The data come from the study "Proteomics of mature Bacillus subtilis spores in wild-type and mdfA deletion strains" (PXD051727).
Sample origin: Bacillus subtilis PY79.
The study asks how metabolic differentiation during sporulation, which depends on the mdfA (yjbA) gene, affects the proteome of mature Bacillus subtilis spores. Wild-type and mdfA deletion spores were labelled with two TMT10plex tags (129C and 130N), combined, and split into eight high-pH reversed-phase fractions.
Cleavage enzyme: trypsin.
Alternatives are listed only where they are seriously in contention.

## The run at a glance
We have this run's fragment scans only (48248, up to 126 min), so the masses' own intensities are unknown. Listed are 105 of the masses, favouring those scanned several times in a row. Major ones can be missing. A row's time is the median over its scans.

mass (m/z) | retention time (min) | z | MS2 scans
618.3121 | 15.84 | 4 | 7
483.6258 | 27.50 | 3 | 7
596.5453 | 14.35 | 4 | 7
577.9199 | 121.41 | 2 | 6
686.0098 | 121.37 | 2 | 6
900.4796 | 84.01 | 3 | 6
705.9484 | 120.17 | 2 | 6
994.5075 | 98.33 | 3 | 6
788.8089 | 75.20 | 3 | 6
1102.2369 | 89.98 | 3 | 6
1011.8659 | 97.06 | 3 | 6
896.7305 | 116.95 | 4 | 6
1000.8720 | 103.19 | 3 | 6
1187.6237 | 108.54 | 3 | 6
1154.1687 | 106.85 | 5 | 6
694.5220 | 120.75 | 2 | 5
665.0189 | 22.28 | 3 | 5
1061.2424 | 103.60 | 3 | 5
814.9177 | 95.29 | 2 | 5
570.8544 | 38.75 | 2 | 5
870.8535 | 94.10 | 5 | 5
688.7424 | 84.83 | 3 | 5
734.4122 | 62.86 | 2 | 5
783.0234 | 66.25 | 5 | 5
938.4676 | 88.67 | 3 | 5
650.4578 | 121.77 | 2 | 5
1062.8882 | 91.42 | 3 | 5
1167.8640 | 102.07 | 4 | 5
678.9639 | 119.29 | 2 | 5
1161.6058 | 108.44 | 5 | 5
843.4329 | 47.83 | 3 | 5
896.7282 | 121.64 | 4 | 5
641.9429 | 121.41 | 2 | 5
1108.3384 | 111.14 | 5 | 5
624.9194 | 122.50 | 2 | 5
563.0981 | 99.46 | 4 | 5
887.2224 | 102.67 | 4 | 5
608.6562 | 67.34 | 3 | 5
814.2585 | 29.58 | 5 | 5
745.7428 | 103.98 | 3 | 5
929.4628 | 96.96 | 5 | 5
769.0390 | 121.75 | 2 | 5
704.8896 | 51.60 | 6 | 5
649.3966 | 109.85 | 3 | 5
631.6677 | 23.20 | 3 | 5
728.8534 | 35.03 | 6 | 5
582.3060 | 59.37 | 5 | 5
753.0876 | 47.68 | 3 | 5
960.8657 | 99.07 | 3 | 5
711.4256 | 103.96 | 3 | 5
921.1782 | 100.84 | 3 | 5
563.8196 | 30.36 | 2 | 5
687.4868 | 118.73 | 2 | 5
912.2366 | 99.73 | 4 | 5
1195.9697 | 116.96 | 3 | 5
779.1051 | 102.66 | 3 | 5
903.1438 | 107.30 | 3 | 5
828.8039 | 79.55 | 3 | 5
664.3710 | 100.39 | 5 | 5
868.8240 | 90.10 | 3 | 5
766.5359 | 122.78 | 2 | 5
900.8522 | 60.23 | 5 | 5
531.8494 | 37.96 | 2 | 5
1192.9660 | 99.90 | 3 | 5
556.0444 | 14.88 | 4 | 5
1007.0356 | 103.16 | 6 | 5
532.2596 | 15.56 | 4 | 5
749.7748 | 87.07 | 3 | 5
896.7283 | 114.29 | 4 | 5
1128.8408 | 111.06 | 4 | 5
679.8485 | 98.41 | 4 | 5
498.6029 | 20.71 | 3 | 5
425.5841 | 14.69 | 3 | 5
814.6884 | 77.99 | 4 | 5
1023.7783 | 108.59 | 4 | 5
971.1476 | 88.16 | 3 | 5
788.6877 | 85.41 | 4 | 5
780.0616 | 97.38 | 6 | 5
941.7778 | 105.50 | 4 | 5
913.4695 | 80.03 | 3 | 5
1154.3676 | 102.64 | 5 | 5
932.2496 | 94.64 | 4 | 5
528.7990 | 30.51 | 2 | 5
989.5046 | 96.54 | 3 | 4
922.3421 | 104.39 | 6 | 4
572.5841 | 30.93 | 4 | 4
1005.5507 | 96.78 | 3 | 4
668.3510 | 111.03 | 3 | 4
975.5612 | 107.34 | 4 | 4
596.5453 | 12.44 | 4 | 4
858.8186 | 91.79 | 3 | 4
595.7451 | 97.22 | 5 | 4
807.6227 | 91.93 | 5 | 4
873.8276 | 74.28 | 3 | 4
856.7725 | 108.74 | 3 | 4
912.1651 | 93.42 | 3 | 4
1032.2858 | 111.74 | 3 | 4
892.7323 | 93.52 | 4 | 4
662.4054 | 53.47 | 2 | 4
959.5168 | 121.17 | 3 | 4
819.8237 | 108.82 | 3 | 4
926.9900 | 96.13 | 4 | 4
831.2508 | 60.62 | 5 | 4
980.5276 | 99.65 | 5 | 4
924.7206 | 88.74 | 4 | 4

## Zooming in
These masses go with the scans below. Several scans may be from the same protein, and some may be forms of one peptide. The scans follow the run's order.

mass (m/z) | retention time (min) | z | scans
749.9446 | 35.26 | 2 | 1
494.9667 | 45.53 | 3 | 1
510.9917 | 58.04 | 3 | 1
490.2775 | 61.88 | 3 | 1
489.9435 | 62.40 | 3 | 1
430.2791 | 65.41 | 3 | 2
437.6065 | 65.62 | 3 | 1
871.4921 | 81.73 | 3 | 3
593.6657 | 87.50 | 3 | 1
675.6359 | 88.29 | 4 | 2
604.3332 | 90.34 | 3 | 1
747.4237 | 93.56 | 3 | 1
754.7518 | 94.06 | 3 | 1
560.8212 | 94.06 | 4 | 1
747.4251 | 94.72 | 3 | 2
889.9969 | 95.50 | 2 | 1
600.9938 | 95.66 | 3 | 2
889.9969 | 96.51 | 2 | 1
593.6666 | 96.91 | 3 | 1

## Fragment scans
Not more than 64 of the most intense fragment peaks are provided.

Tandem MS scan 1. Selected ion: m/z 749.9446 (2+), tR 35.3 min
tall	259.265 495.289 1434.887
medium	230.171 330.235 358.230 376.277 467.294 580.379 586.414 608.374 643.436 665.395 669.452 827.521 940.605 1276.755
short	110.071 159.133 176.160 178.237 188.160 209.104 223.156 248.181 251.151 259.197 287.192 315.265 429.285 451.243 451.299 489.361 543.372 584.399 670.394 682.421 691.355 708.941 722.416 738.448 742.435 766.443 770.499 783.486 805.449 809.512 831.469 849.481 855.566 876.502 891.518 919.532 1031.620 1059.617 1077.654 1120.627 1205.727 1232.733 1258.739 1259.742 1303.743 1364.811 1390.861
Candidates:
1) [TMT6plex]-GAHIGTM[Oxidation]PLK[TMT6plex]	99%
Peak labels: 495.289 [b(3)], 827.521 [y(6)-CH4SO], 586.414 [y(3)], 467.294 [a(3)], 230.171 [intact tag], 358.230 [b(2)], 580.379 [a(4)], 376.277 [y(1)], 940.605 [y(7)-CH4SO], 608.374 [b(4)], 669.452 [y(4)-CH4SO], 330.235 [a(2)], 665.395 [b(5)], 849.481 [b(7)-CH4SO], 766.443 [b(6)], 738.448 [a(6)], 770.499 [y(5)-CH4SO], 287.192 [b(1)], 110.071 [immonium H], 1059.617 [b(9)-CH4SO], 489.361 [y(2)], 891.518 [y(6)], 259.197 [a(1)]

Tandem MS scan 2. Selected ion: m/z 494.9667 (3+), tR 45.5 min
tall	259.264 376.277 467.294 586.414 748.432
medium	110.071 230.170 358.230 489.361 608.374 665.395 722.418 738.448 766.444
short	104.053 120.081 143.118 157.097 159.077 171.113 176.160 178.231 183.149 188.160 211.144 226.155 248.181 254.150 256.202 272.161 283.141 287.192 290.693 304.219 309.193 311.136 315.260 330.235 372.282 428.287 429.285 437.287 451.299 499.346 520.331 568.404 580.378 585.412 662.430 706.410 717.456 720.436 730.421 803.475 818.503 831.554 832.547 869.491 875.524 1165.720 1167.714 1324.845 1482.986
Against scan 1, the neutral mass is about 16.00 Da lighter. The peaks in common include scan 1's b(1), b(2), b(4), b(5), b(6), y(1), y(2) and y(3). Moved by the same mass: that scan's y(6) to 875.524.
Candidates:
1) [TMT6plex]-GAHIGTMPLK[TMT6plex]	99%
Peak labels: 586.414 [y(3)], 748.432 [b(6)-H2O], 467.294 [a(3)], 376.277 [y(1)], 665.395 [b(5)], 358.230 [b(2)], 489.361 [y(2)], 230.170 [intact tag], 608.374 [b(4)], 110.071 [immonium H], 766.444 [b(6)], 738.448 [a(6)], 330.235 [a(2)], 717.456 [y(4)], 875.524 [y(6)], 183.149 [int. PL-CO], 254.150 [int. IGT-H2O], 287.192 [b(1)], 580.378 [a(4)], 818.503 [y(5)], 104.053 [immonium M], 272.161 [int. IGT], 143.118 [int. IG-CO], 568.404 [y(3)-H2O], 171.113 [int. IG], 211.144 [int. PL], 159.077 [int. GT]

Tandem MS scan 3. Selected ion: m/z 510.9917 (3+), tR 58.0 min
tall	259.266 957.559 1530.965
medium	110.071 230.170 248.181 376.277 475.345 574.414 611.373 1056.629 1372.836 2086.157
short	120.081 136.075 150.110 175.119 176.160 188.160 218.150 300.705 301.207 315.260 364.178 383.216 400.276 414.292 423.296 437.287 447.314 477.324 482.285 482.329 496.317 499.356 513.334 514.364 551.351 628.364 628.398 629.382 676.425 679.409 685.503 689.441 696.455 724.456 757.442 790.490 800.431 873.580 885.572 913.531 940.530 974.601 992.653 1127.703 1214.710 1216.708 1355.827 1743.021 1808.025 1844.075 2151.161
Candidates:
1) [TMT6plex]-LREITDVVK[TMT6plex]	99%
Peak labels: 957.559 [b(6)], 1530.965 [p], 376.277 [y(1)], 230.170 [intact tag], 475.345 [y(2)], 611.373 [b(3)-NH3], 574.414 [y(3)], 1056.629 [b(7)], 940.530 [b(6)-NH3], 689.441 [y(4)], 790.490 [y(5)], 499.356 [b(2)], 724.456 [b(4)-NH3], 628.398 [b(3)], 315.260 [a(1)], 482.329 [b(2)-NH3]

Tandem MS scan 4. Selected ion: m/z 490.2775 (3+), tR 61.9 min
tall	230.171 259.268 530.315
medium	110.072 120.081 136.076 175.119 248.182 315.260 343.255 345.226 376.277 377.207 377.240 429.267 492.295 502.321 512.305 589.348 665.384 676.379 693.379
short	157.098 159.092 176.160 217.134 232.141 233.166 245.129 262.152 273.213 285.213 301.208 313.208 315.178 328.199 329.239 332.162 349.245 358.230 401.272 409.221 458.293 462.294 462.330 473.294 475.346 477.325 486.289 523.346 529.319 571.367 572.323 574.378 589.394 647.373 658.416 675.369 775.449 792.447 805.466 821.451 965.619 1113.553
Candidates:
1) [TMT6plex]-AGATYVSPFLGR with an M+1 precursor	99%
Peak labels: 530.315 [b(4)], 230.171 [intact tag], 589.348 [y(5)], 693.379 [b(5)], 136.076 [immonium Y], 676.379 [y(6)], 665.384 [a(5)], 429.267 [b(3)], 512.305 [b(4)-H2O], 492.295 [y(4)], 120.081 [immonium F], 502.321 [a(4)], 175.119 [y(1)], 345.226 [y(3)], 245.129 [int. PF], 217.134 [int. PF-CO], 358.230 [b(2)], 775.449 [y(7)], 401.272 [a(3)], 675.369 [b(5)-H2O], 792.447 [b(6)], 332.162 [int. SPF], 301.208 [b(1)], 232.141 [y(2)], 328.199 [y(3)-NH3], 273.213 [a(1)], 572.323 [y(5)-NH3]

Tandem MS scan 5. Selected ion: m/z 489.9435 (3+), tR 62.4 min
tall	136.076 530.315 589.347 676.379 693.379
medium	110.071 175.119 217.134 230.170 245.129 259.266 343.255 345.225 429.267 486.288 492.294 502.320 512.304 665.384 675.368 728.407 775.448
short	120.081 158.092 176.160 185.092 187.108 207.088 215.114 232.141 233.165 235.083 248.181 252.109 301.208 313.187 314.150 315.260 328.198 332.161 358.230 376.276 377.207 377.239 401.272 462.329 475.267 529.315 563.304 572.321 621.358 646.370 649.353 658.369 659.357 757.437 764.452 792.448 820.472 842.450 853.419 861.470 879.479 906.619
Candidates:
1) [TMT6plex]-AGATYVSPFLGR	99%
Peak labels: 530.315 [b(4)], 589.347 [y(5)], 693.379 [b(5)], 676.379 [y(6)], 136.076 [immonium Y], 665.384 [a(5)], 492.294 [y(4)], 429.267 [b(3)], 512.304 [b(4)-H2O], 230.170 [intact tag], 502.320 [a(4)], 775.448 [y(7)], 345.225 [y(3)], 175.119 [y(1)], 245.129 [int. PF], 217.134 [int. PF-CO], 675.368 [b(5)-H2O], 401.272 [a(3)], 120.081 [immonium F], 332.161 [int. SPF], 358.230 [b(2)], 792.448 [b(6)], 232.141 [y(2)], 301.208 [b(1)], 328.198 [y(3)-NH3], 572.321 [y(5)-NH3], 158.092 [y(1)-NH3], 215.114 [y(2)-NH3], 764.452 [a(6)], 185.092 [int. SP], 658.369 [y(6)-H2O], 659.357 [y(6)-NH3], 187.108 [int. VS], 314.150 [int. SPF-H2O], 879.479 [b(7)], 861.470 [b(7)-H2O], 757.437 [y(7)-H2O], 475.267 [y(4)-NH3]

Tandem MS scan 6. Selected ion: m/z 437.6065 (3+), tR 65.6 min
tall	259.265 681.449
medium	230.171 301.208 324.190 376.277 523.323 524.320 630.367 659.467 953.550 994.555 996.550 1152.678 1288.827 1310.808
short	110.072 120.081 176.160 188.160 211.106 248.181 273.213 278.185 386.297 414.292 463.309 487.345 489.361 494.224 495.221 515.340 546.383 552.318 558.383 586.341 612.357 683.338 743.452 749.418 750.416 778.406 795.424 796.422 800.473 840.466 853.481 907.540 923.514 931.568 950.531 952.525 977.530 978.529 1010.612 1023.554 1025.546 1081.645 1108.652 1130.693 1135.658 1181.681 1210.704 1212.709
Candidates:
1) [TMT6plex]-ALTDLGIK[TMT6plex] and a sodium ion in place of a proton (+21.982 Da), position not fixed by the fragments	90%
Peak labels: 659.467 [y(4)], 230.171 [intact tag], 1310.808 [p], 376.277 [y(1)], 301.208 [b(1)], 414.292 [b(2)], 515.340 [b(3)], 273.213 [a(1)], 546.383 [y(3)], 1010.612 [y(7)], 386.297 [a(2)], 489.361 [y(2)], 487.345 [a(3)]

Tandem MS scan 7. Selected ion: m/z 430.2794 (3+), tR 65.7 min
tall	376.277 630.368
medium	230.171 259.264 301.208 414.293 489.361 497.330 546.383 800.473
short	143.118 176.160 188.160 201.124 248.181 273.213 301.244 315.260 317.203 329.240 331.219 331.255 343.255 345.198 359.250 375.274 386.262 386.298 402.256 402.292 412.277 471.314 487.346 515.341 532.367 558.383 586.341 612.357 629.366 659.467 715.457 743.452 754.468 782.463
Relative to scan 6, the neutral mass is about 21.98 Da lighter. The peaks in common include scan 6's b(1), b(2), b(3), y(1), y(2), y(3) and y(4).
Candidates:
1) [TMT6plex]-ALTDLGIK[TMT6plex]	99%
Peak labels: 630.368 [b(4)], 376.277 [y(1)], 546.383 [y(3)], 301.208 [b(1)], 230.171 [intact tag], 414.293 [b(2)], 800.473 [b(6)], 489.361 [y(2)], 497.330 [b(3)-H2O], 515.341 [b(3)], 743.452 [b(5)], 273.213 [a(1)], 386.298 [a(2)], 612.357 [b(4)-H2O], 782.463 [b(6)-H2O], 715.457 [a(5)], 359.250 [y(1)-NH3], 487.346 [a(3)], 659.467 [y(4)]

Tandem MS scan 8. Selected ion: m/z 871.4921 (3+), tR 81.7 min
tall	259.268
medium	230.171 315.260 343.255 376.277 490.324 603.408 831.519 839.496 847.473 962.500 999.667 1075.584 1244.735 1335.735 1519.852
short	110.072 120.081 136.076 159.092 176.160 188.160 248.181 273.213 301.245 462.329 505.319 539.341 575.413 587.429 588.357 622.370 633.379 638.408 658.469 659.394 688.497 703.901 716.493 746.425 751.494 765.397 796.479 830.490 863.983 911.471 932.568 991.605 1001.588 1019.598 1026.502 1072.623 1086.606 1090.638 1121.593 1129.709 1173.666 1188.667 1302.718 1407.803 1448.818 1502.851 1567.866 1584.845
Candidates: no peptide assigned
Some peaks fit a peptide that may have been co-isolated: [TMT6plex]-LFLLDTSAM[Oxidation]EK[TMT6plex]/2 at m/z 871.49, with 376.277 [y(1)], 490.324 [b(2)], 505.319 [y(2)], 603.408 [b(3)], 716.493 [b(4)], 831.519 [b(5)], 911.471 [y(6)], 932.568 [b(6)], 1019.598 [b(7)], 1026.502 [y(7)], 1090.638 [b(8)]

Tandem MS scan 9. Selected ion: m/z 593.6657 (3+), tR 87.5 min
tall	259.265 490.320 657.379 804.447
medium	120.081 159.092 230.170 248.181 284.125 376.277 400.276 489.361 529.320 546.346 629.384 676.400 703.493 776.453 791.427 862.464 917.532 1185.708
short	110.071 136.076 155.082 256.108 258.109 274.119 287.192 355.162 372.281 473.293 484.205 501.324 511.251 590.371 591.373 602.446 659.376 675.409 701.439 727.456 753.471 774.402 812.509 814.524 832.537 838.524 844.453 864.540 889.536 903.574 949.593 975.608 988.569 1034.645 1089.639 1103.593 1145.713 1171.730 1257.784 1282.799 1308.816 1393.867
Candidates:
1) [TMT6plex]-GIEQFLADWNK[TMT6plex]	99%
Peak labels: 657.379 [b(4)], 804.447 [b(5)], 490.320 [y(2)], 376.277 [y(1)], 120.081 [immonium F], 529.320 [b(3)], 230.170 [intact tag], 776.453 [a(5)], 676.400 [y(3)], 791.427 [y(4)], 862.464 [y(5)], 629.384 [a(4)], 917.532 [b(6)], 400.276 [b(2)], 159.092 [immonium W], 473.293 [y(2)-NH3], 988.569 [b(7)], 372.281 [a(2)], 1103.593 [b(8)], 889.536 [a(6)], 659.376 [y(3)-NH3], 258.109 [int. EQ], 774.402 [y(4)-NH3], 287.192 [b(1)], 501.324 [a(3)], 844.453 [y(5)-H2O]

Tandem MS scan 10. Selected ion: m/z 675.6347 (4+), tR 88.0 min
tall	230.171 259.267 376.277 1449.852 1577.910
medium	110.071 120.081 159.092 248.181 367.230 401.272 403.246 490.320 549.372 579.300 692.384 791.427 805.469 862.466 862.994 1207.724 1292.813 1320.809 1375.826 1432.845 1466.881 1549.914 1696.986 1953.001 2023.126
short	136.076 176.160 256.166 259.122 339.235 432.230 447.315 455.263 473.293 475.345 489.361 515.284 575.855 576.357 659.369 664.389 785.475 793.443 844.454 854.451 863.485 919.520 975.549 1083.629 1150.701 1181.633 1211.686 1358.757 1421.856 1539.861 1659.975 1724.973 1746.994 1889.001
Compared with scan 9, the neutral mass is about 920.53 Da heavier. The peaks in common include that scan's y(1), y(2), y(4) and y(5). Shifted by that mass: scan 9's b(1) to 1207.724 (b(7) here), b(2) to 1320.809 (b(8) here), b(3) to 1449.852 (b(9) here), b(4) to 1577.910 (b(10) here), b(5) to 1724.973 (b(11) here).
Candidates:
1) [TMT6plex]-HPLTDK[TMT6plex]GIEQFLADWNK[TMT6plex]	99%
Peak labels: 1577.910 [b(10)], 1449.852 [b(9)], 230.171 [intact tag], 376.277 [y(1)], 490.320 [y(2)], 120.081 [immonium F], 367.230 [b(1)], 1292.813 [a(8)], 1696.986 [a(11)], 1320.809 [b(8)], 159.092 [immonium W], 1549.914 [a(10)], 791.427 [y(4)], 1207.724 [b(7)], 862.466 [y(5)], 862.994 [b(11) 2+], 549.372 [a(3)], 403.246 [b(7) 3+], 110.071 [immonium H], 1421.856 [a(9)], 473.293 [y(2)-NH3], 659.369 [y(3)-NH3], 793.443 [b(5)], 339.235 [a(1)], 1150.701 [b(6)], 975.549 [y(6)], 844.454 [y(5)-H2O], 575.855 [b(6) 2+], 1724.973 [b(11)]

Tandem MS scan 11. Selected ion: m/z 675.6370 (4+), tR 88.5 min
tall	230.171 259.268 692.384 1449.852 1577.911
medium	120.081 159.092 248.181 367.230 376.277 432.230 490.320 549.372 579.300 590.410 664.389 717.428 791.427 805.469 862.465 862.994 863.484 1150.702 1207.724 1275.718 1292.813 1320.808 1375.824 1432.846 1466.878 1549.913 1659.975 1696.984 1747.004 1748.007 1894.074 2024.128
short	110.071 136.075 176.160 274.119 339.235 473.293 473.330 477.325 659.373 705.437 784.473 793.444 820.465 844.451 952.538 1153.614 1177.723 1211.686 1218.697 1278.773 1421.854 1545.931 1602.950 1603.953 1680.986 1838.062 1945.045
Same precursor as scan 10 and at about the same time. The peaks in common include scan 10's b(8), b(9), b(10), b(11) 2+, y(1), y(2), y(4) and y(5).
Candidates:
1) [TMT6plex]-HPLTDK[TMT6plex]GIEQFLADWNK[TMT6plex]	90%
Peak labels: 1577.911 [b(10)], 1449.852 [b(9)], 230.171 [intact tag], 1207.724 [b(7)], 120.081 [immonium F], 376.277 [y(1)], 490.320 [y(2)], 367.230 [b(1)], 1320.808 [b(8)], 1292.813 [a(8)], 1549.913 [a(10)], 791.427 [y(4)], 159.092 [immonium W], 862.465 [y(5)], 549.372 [a(3)], 1150.702 [b(6)], 862.994 [b(11) 2+], 2024.128 [b(14)], 1153.614 [b(16)-H2O 2+], 793.444 [b(5)], 1421.854 [a(9)], 339.235 [a(1)], 659.373 [y(3)-NH3], 473.293 [y(2)-NH3], 110.071 [immonium H], 1838.062 [b(12)], 844.451 [y(5)-H2O]
Likely co-fragmented peptide: [TMT6plex]-SDFIIFSGGLGPTK[TMT6plex]DDLTK[TMT6plex]/4 at m/z 675.39, with 432.230 [b(2)], 477.325 [y(2)], 579.300 [b(3)], 590.410 [y(3)], 692.384 [b(4)], 705.437 [y(4)], 805.469 [b(5)], 820.465 [y(5)], 952.538 [b(6)], 1177.723 [y(6)], 1278.773 [y(7)], 1375.824 [y(8)], 1432.846 [y(9)], 1545.931 [y(10)], 1602.950 [y(11)], 1659.975 [y(12)], 1747.004 [y(13)], 1894.074 [y(14)]

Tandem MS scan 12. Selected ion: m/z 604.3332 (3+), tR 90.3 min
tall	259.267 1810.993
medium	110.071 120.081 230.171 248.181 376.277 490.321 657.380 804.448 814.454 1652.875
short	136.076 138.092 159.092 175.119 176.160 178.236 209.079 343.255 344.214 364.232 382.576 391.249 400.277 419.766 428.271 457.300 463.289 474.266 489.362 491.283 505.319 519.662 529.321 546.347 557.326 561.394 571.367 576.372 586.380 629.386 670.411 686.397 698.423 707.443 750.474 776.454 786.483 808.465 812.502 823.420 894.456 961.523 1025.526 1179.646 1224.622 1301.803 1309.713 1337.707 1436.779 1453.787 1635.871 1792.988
Relative to scan 9, this peptide measures about 32.00 Da heavier. Shared peaks include that scan's b(2), b(3), b(4), b(5), y(1) and y(2). Moved by the same mass: scan 9's y(4) to 823.420, y(5) to 894.456.
Candidates:
1) [TMT6plex]-GIEQFLADW[Dioxidation]NK[TMT6plex]	85%
2) something else	15%
Peak labels: 230.171 [intact tag], 376.277 [y(1)], 120.081 [immonium F], 657.380 [b(4)], 804.448 [b(5)], 490.321 [y(2)], 529.321 [b(3)], 776.454 [a(5)], 159.092 [immonium W], 629.386 [a(4)], 400.277 [b(2)], 894.456 [y(5)], 823.420 [y(4)]

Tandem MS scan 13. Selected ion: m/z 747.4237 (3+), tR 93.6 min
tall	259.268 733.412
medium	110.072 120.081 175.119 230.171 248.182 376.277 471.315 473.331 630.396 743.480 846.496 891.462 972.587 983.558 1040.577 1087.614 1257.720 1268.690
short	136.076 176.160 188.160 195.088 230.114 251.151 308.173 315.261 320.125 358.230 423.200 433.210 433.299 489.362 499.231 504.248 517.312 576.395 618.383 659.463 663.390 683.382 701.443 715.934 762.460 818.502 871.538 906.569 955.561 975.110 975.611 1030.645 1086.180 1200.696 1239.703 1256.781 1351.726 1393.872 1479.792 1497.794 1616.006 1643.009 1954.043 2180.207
Candidates:
1) [TMT6plex]-QIFDIHGLDTQIIAASIR	99%
Peak labels: 733.412 [b(4)], 110.072 [immonium H], 846.496 [b(5)], 230.171 [intact tag], 1257.720 [y(12)], 972.587 [y(9)], 1087.614 [y(10)], 1040.577 [b(7)], 120.081 [immonium F], 630.396 [y(6)], 471.315 [b(2)], 983.558 [b(6)], 1268.690 [b(9)], 175.119 [y(1)], 743.480 [y(7)], 358.230 [b(1)], 871.538 [y(8)], 1200.696 [y(11)], 517.312 [y(5)], 1497.794 [b(11)], 818.502 [a(5)], 1351.726 [b(10)-H2O], 195.088 [int. HG], 618.383 [b(3)], 423.200 [int. DIHG], 955.561 [y(9)-NH3], 1479.792 [b(11)-H2O], 1239.703 [y(12)-H2O], 251.151 [int. IH], 308.173 [int. IHG], 230.114 [int. TQ]

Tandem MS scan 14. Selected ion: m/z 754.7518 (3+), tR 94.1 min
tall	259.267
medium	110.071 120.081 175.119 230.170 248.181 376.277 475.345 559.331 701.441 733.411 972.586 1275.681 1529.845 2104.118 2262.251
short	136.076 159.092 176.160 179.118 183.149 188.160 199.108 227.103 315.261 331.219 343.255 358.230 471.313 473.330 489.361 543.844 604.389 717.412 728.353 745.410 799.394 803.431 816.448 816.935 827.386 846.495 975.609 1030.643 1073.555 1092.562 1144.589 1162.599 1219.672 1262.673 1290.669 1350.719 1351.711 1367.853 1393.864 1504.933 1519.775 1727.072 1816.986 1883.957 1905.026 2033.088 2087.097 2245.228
Compared with scan 13, this peptide measures about 21.98 Da heavier. The peaks in common include scan 13's b(1), b(2), b(4), b(5), y(1) and y(9). Shifted by that mass: that scan's b(9) to 1290.669, b(11) to 1519.775.
Candidates:
1) [TMT6plex]-QIFDIHGLDTQIIAASIR plus a sodium ion in place of a proton (+21.982 Da), site not determined	90%
Peak labels: 2262.251 [p], 230.170 [intact tag], 1529.845 [y(14)], 733.411 [b(4)], 110.071 [immonium H], 120.081 [immonium F], 175.119 [y(1)], 972.586 [y(9)], 1905.026 [y(17)], 1519.775 [b(11)], 1290.669 [b(9)], 358.230 [b(1)], 1262.673 [y(12)-NH3], 1816.986 [b(14)], 471.313 [b(2)], 846.495 [b(5)], 816.935 [b(12) 2+], 1092.562 [y(10)-NH3], 179.118 [y(3)-H2O 2+]

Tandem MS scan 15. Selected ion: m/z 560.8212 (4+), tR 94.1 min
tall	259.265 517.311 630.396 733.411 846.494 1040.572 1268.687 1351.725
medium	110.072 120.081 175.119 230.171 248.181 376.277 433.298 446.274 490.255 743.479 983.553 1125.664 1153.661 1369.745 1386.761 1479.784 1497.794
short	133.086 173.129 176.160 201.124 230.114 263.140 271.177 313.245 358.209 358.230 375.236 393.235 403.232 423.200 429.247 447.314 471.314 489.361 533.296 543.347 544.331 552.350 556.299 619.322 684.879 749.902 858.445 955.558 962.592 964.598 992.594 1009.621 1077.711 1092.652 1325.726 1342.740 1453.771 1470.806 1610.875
Same neutral mass as scan 13, at another charge. The peaks in common include scan 13's b(6), b(7), b(9), b(11), y(1), y(5), y(6) and y(7).
Candidates:
1) [TMT6plex]-QIFDIHGLDTQIIAASIR	99%
Peak labels: 517.311 [y(5)], 1268.687 [b(9)], 733.411 [b(4)], 1040.572 [b(7)], 1351.725 [b(10)-H2O], 630.396 [y(6)], 846.494 [b(5)], 983.553 [b(6)], 1497.794 [b(11)], 230.171 [intact tag], 446.274 [y(4)], 1369.745 [b(10)], 1479.784 [b(11)-H2O], 1153.661 [b(8)], 110.072 [immonium H], 743.479 [y(7)], 175.119 [y(1)], 1125.664 [a(8)], 120.081 [immonium F], 471.314 [b(2)], 955.558 [y(9)-NH3], 375.236 [y(3)], 358.230 [b(1)], 423.200 [int. DIHG], 201.124 [int. SI], 271.177 [y(2)-NH3], 173.129 [int. SI-CO], 429.247 [y(4)-NH3], 230.114 [int. TQ], 1610.875 [b(12)], 358.209 [y(3)-NH3]

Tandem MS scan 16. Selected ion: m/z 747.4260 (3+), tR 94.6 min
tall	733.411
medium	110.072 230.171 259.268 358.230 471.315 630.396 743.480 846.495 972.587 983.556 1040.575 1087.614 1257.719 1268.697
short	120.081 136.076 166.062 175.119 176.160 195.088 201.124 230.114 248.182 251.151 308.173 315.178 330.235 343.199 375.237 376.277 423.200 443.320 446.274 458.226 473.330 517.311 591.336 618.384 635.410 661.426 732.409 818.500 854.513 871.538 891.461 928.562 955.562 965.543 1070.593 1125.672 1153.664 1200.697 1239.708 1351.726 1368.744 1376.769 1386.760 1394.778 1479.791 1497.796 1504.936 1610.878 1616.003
The same neutral mass as scan 15, in a different charge state. Recurring here: scan 15's b(11), b(12), y(1), y(3), y(4), y(5), y(6) and y(7).
Candidates:
1) [TMT6plex]-QIFDIHGLDTQIIAASIR	99%
Peak labels: 733.411 [b(4)], 110.072 [immonium H], 846.495 [b(5)], 1257.719 [y(12)], 972.587 [y(9)], 1040.575 [b(7)], 1087.614 [y(10)], 983.556 [b(6)], 230.171 [intact tag], 630.396 [y(6)], 358.230 [b(1)], 471.315 [b(2)], 743.480 [y(7)], 1268.697 [b(9)], 871.538 [y(8)], 1200.697 [y(11)], 517.311 [y(5)], 175.119 [y(1)], 1394.778 [y(13)], 1351.726 [b(10)-H2O], 120.081 [immonium F], 818.500 [a(5)], 618.384 [b(3)], 1497.796 [b(11)], 955.562 [y(9)-NH3], 195.088 [int. HG], 308.173 [int. IHG], 423.200 [int. DIHG], 1479.791 [b(11)-H2O], 251.151 [int. IH], 446.274 [y(4)], 854.513 [y(8)-NH3], 1239.708 [y(12)-H2O], 330.235 [a(1)], 230.114 [int. TQ], 1610.878 [b(12)], 1070.593 [y(10)-NH3], 1376.769 [y(13)-H2O], 1153.664 [b(8)], 1125.672 [a(8)], 443.320 [a(2)], 458.226 [int. LDTQ], 965.543 [b(6)-H2O], 375.237 [y(3)], 343.199 [int. TQI], 201.124 [int. SI]

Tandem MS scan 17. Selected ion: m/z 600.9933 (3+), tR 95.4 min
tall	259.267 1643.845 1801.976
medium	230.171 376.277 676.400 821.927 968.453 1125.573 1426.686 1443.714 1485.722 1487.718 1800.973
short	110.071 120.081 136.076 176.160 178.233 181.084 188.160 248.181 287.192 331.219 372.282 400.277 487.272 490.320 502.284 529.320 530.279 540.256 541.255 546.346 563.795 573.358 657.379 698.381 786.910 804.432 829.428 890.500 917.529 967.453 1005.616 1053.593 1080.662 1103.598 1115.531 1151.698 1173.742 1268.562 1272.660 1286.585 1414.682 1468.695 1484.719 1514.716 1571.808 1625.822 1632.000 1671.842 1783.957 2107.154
Candidates:
1) [TMT6plex]-GIEQFLADWNK[TMT6plex] and a sodium ion in place of a proton (+21.982 Da), position not fixed by the fragments	40%
2) something else	60%
Peak labels: 1801.976 [p M+1], 1800.973 [p], 230.171 [intact tag], 1125.573 [b(8)], 376.277 [y(1)], 676.400 [y(3)], 120.081 [immonium F], 529.320 [b(3)], 563.795 [y(7)-H2O 2+], 657.379 [b(4)], 400.277 [b(2)], 490.320 [y(2)], 1272.660 [y(8)], 287.192 [b(1)], 372.282 [a(2)], 917.529 [b(6)]

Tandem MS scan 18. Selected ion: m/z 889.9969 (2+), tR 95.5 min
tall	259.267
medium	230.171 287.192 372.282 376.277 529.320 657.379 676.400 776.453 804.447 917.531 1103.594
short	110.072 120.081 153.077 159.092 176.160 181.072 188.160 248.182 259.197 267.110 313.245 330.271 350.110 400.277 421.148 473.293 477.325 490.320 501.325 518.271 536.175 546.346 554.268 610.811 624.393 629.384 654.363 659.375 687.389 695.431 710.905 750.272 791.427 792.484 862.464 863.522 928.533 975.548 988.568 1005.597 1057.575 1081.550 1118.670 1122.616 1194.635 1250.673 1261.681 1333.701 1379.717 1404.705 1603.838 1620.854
The same neutral mass as scan 9, at another charge, but 8 min later. Recurring here: that scan's b(6), b(7), b(8), y(1), y(2), y(3), y(4) and y(5).
Candidates:
1) [TMT6plex]-GIEQFLADWNK[TMT6plex]	99%
Peak labels: 230.171 [intact tag], 657.379 [b(4)], 1103.594 [b(8)], 804.447 [b(5)], 676.400 [y(3)], 529.320 [b(3)], 376.277 [y(1)], 287.192 [b(1)], 917.531 [b(6)], 776.453 [a(5)], 372.282 [a(2)], 400.277 [b(2)], 490.320 [y(2)], 862.464 [y(5)], 975.548 [y(6)], 988.568 [b(7)], 629.384 [a(4)], 501.325 [a(3)], 791.427 [y(4)], 1122.616 [y(7)], 473.293 [y(2)-NH3], 259.197 [a(1)], 120.081 [immonium F], 659.375 [y(3)-NH3], 1379.717 [y(9)], 1250.673 [y(8)], 159.092 [immonium W]

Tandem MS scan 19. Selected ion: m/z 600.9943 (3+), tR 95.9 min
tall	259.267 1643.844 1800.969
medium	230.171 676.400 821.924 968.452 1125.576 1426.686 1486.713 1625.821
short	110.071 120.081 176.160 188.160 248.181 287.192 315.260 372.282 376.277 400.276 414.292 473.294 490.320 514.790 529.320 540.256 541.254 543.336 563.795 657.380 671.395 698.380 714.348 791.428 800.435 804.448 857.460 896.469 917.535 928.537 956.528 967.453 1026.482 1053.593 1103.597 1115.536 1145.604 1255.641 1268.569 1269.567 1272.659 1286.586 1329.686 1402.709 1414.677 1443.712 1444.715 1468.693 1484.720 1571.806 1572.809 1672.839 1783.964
Against scan 18, this peptide measures about 21.98 Da heavier. Shared peaks include that scan's b(2), b(3), b(4), b(5), b(6), y(1), y(2) and y(3). Moved by the same mass: scan 18's b(8) to 1125.576, y(8) to 1272.659.
Candidates:
1) [TMT6plex]-GIEQFLADWNK[TMT6plex] + a sodium ion in place of a proton (+21.982 Da) (site open)	90%
Peak labels: 1800.969 [p], 230.171 [intact tag], 1125.576 [b(8)], 676.400 [y(3)], 120.081 [immonium F], 376.277 [y(1)], 529.320 [b(3)], 563.795 [y(7)-H2O 2+], 657.380 [b(4)], 1272.659 [y(8)], 400.276 [b(2)], 490.320 [y(2)], 372.282 [a(2)], 804.448 [b(5)], 287.192 [b(1)], 473.294 [y(2)-NH3], 1255.641 [y(8)-NH3], 917.535 [b(6)]

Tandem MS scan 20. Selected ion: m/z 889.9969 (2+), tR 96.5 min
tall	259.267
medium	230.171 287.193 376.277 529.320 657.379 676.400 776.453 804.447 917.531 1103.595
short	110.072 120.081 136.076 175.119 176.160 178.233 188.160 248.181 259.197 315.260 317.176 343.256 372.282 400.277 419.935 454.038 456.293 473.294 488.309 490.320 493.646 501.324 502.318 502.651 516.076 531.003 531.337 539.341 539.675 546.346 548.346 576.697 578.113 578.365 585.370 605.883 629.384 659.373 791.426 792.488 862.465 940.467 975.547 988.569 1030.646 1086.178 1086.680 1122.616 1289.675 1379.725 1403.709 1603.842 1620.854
The same precursor as scan 18. Recurring here: that scan's y(1), y(2), y(3), y(4), y(5), y(6), y(7) and y(9).
Candidates:
1) [TMT6plex]-GIEQFLADWNK[TMT6plex]	99%
Peak labels: 230.171 [intact tag], 1103.595 [b(8)], 657.379 [b(4)], 676.400 [y(3)], 804.447 [b(5)], 529.320 [b(3)], 376.277 [y(1)], 287.193 [b(1)], 917.531 [b(6)], 776.453 [a(5)], 372.282 [a(2)], 490.320 [y(2)], 400.277 [b(2)], 862.465 [y(5)], 791.426 [y(4)], 629.384 [a(4)], 501.324 [a(3)], 975.547 [y(6)], 1122.616 [y(7)], 988.569 [b(7)], 120.081 [immonium F], 473.294 [y(2)-NH3], 259.197 [a(1)], 1403.709 [b(10)], 659.373 [y(3)-NH3], 1379.725 [y(9)], 1289.675 [b(9)]

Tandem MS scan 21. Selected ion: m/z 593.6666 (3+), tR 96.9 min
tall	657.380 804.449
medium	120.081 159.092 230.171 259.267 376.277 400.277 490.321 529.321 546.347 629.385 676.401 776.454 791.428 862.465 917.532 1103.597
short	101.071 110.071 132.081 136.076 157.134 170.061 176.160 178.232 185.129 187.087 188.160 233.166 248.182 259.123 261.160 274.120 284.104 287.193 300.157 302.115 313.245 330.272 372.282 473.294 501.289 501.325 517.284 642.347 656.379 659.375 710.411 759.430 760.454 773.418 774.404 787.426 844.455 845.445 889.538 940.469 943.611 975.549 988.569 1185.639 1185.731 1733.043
The same neutral mass as scan 18, in a different charge state. Shared peaks include scan 18's b(7), b(8), y(1), y(2), y(3), y(4), y(5) and y(6).
Candidates:
1) [TMT6plex]-GIEQFLADWNK[TMT6plex]	99%
Peak labels: 657.380 [b(4)], 804.449 [b(5)], 490.321 [y(2)], 120.081 [immonium F], 529.321 [b(3)], 376.277 [y(1)], 230.171 [intact tag], 676.401 [y(3)], 776.454 [a(5)], 159.092 [immonium W], 862.465 [y(5)], 791.428 [y(4)], 1103.597 [b(8)], 400.277 [b(2)], 629.385 [a(4)], 917.532 [b(6)], 659.375 [y(3)-NH3], 473.294 [y(2)-NH3], 372.282 [a(2)], 274.120 [int. DW-CO], 988.569 [b(7)], 287.193 [b(1)], 501.325 [a(3)], 975.549 [y(6)], 889.538 [a(6)], 787.426 [b(5)-NH3], 844.455 [y(5)-H2O], 233.166 [int. FL-CO], 302.115 [int. DW], 101.071 [immonium Q], 845.445 [y(5)-NH3], 300.157 [int. LAD], 157.134 [int. LA-CO], 261.160 [int. FL], 185.129 [int. LA], 774.404 [y(4)-NH3], 773.418 [y(4)-H2O]

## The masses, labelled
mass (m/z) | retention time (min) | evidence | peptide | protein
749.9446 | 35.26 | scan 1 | [TMT6plex]-GAHIGTM[Oxidation]PLK[TMT6plex] | tal
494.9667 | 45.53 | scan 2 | [TMT6plex]-GAHIGTMPLK[TMT6plex] | tal
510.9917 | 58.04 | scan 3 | [TMT6plex]-LREITDVVK[TMT6plex] | tal
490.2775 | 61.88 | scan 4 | [TMT6plex]-AGATYVSPFLGR with an M+1 precursor | tal
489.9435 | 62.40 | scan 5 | [TMT6plex]-AGATYVSPFLGR | tal
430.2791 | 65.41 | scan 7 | [TMT6plex]-ALTDLGIK[TMT6plex] | tal
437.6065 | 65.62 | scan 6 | [TMT6plex]-ALTDLGIK[TMT6plex] with a sodium ion in place of a proton (+21.982 Da) (unlocalised) | tal
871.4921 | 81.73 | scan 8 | not assigned | -
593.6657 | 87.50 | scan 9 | [TMT6plex]-GIEQFLADWNK[TMT6plex] | tal
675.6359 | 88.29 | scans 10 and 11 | [TMT6plex]-HPLTDK[TMT6plex]GIEQFLADWNK[TMT6plex] | tal
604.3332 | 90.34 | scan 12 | [TMT6plex]-GIEQFLADW[Dioxidation]NK[TMT6plex] | tal
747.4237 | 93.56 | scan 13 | [TMT6plex]-QIFDIHGLDTQIIAASIR | tal
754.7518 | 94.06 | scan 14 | [TMT6plex]-QIFDIHGLDTQIIAASIR plus a sodium ion in place of a proton (+21.982 Da), site not determined | tal
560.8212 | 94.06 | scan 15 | [TMT6plex]-QIFDIHGLDTQIIAASIR | tal
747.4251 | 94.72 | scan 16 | [TMT6plex]-QIFDIHGLDTQIIAASIR | tal
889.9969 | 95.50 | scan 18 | [TMT6plex]-GIEQFLADWNK[TMT6plex] | tal
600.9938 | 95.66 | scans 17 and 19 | [TMT6plex]-GIEQFLADWNK[TMT6plex] plus a sodium ion in place of a proton (+21.982 Da), site not determined | tal
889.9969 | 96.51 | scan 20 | [TMT6plex]-GIEQFLADWNK[TMT6plex] | tal
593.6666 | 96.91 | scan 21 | [TMT6plex]-GIEQFLADWNK[TMT6plex] | tal

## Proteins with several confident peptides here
- Scans 1, 2, 3, 4, 5, 6, 7, 9, 10, 11, 12, 13, 14, 15, 16, 18, 19, 20 and 21: 7 peptides of Transaldolase (tal, P19669). These scans cover residues 44-52, 97-104, 122-133, 150-167, 179-188 and 196-212 of its 212 residues. Scan 17 may belong here too.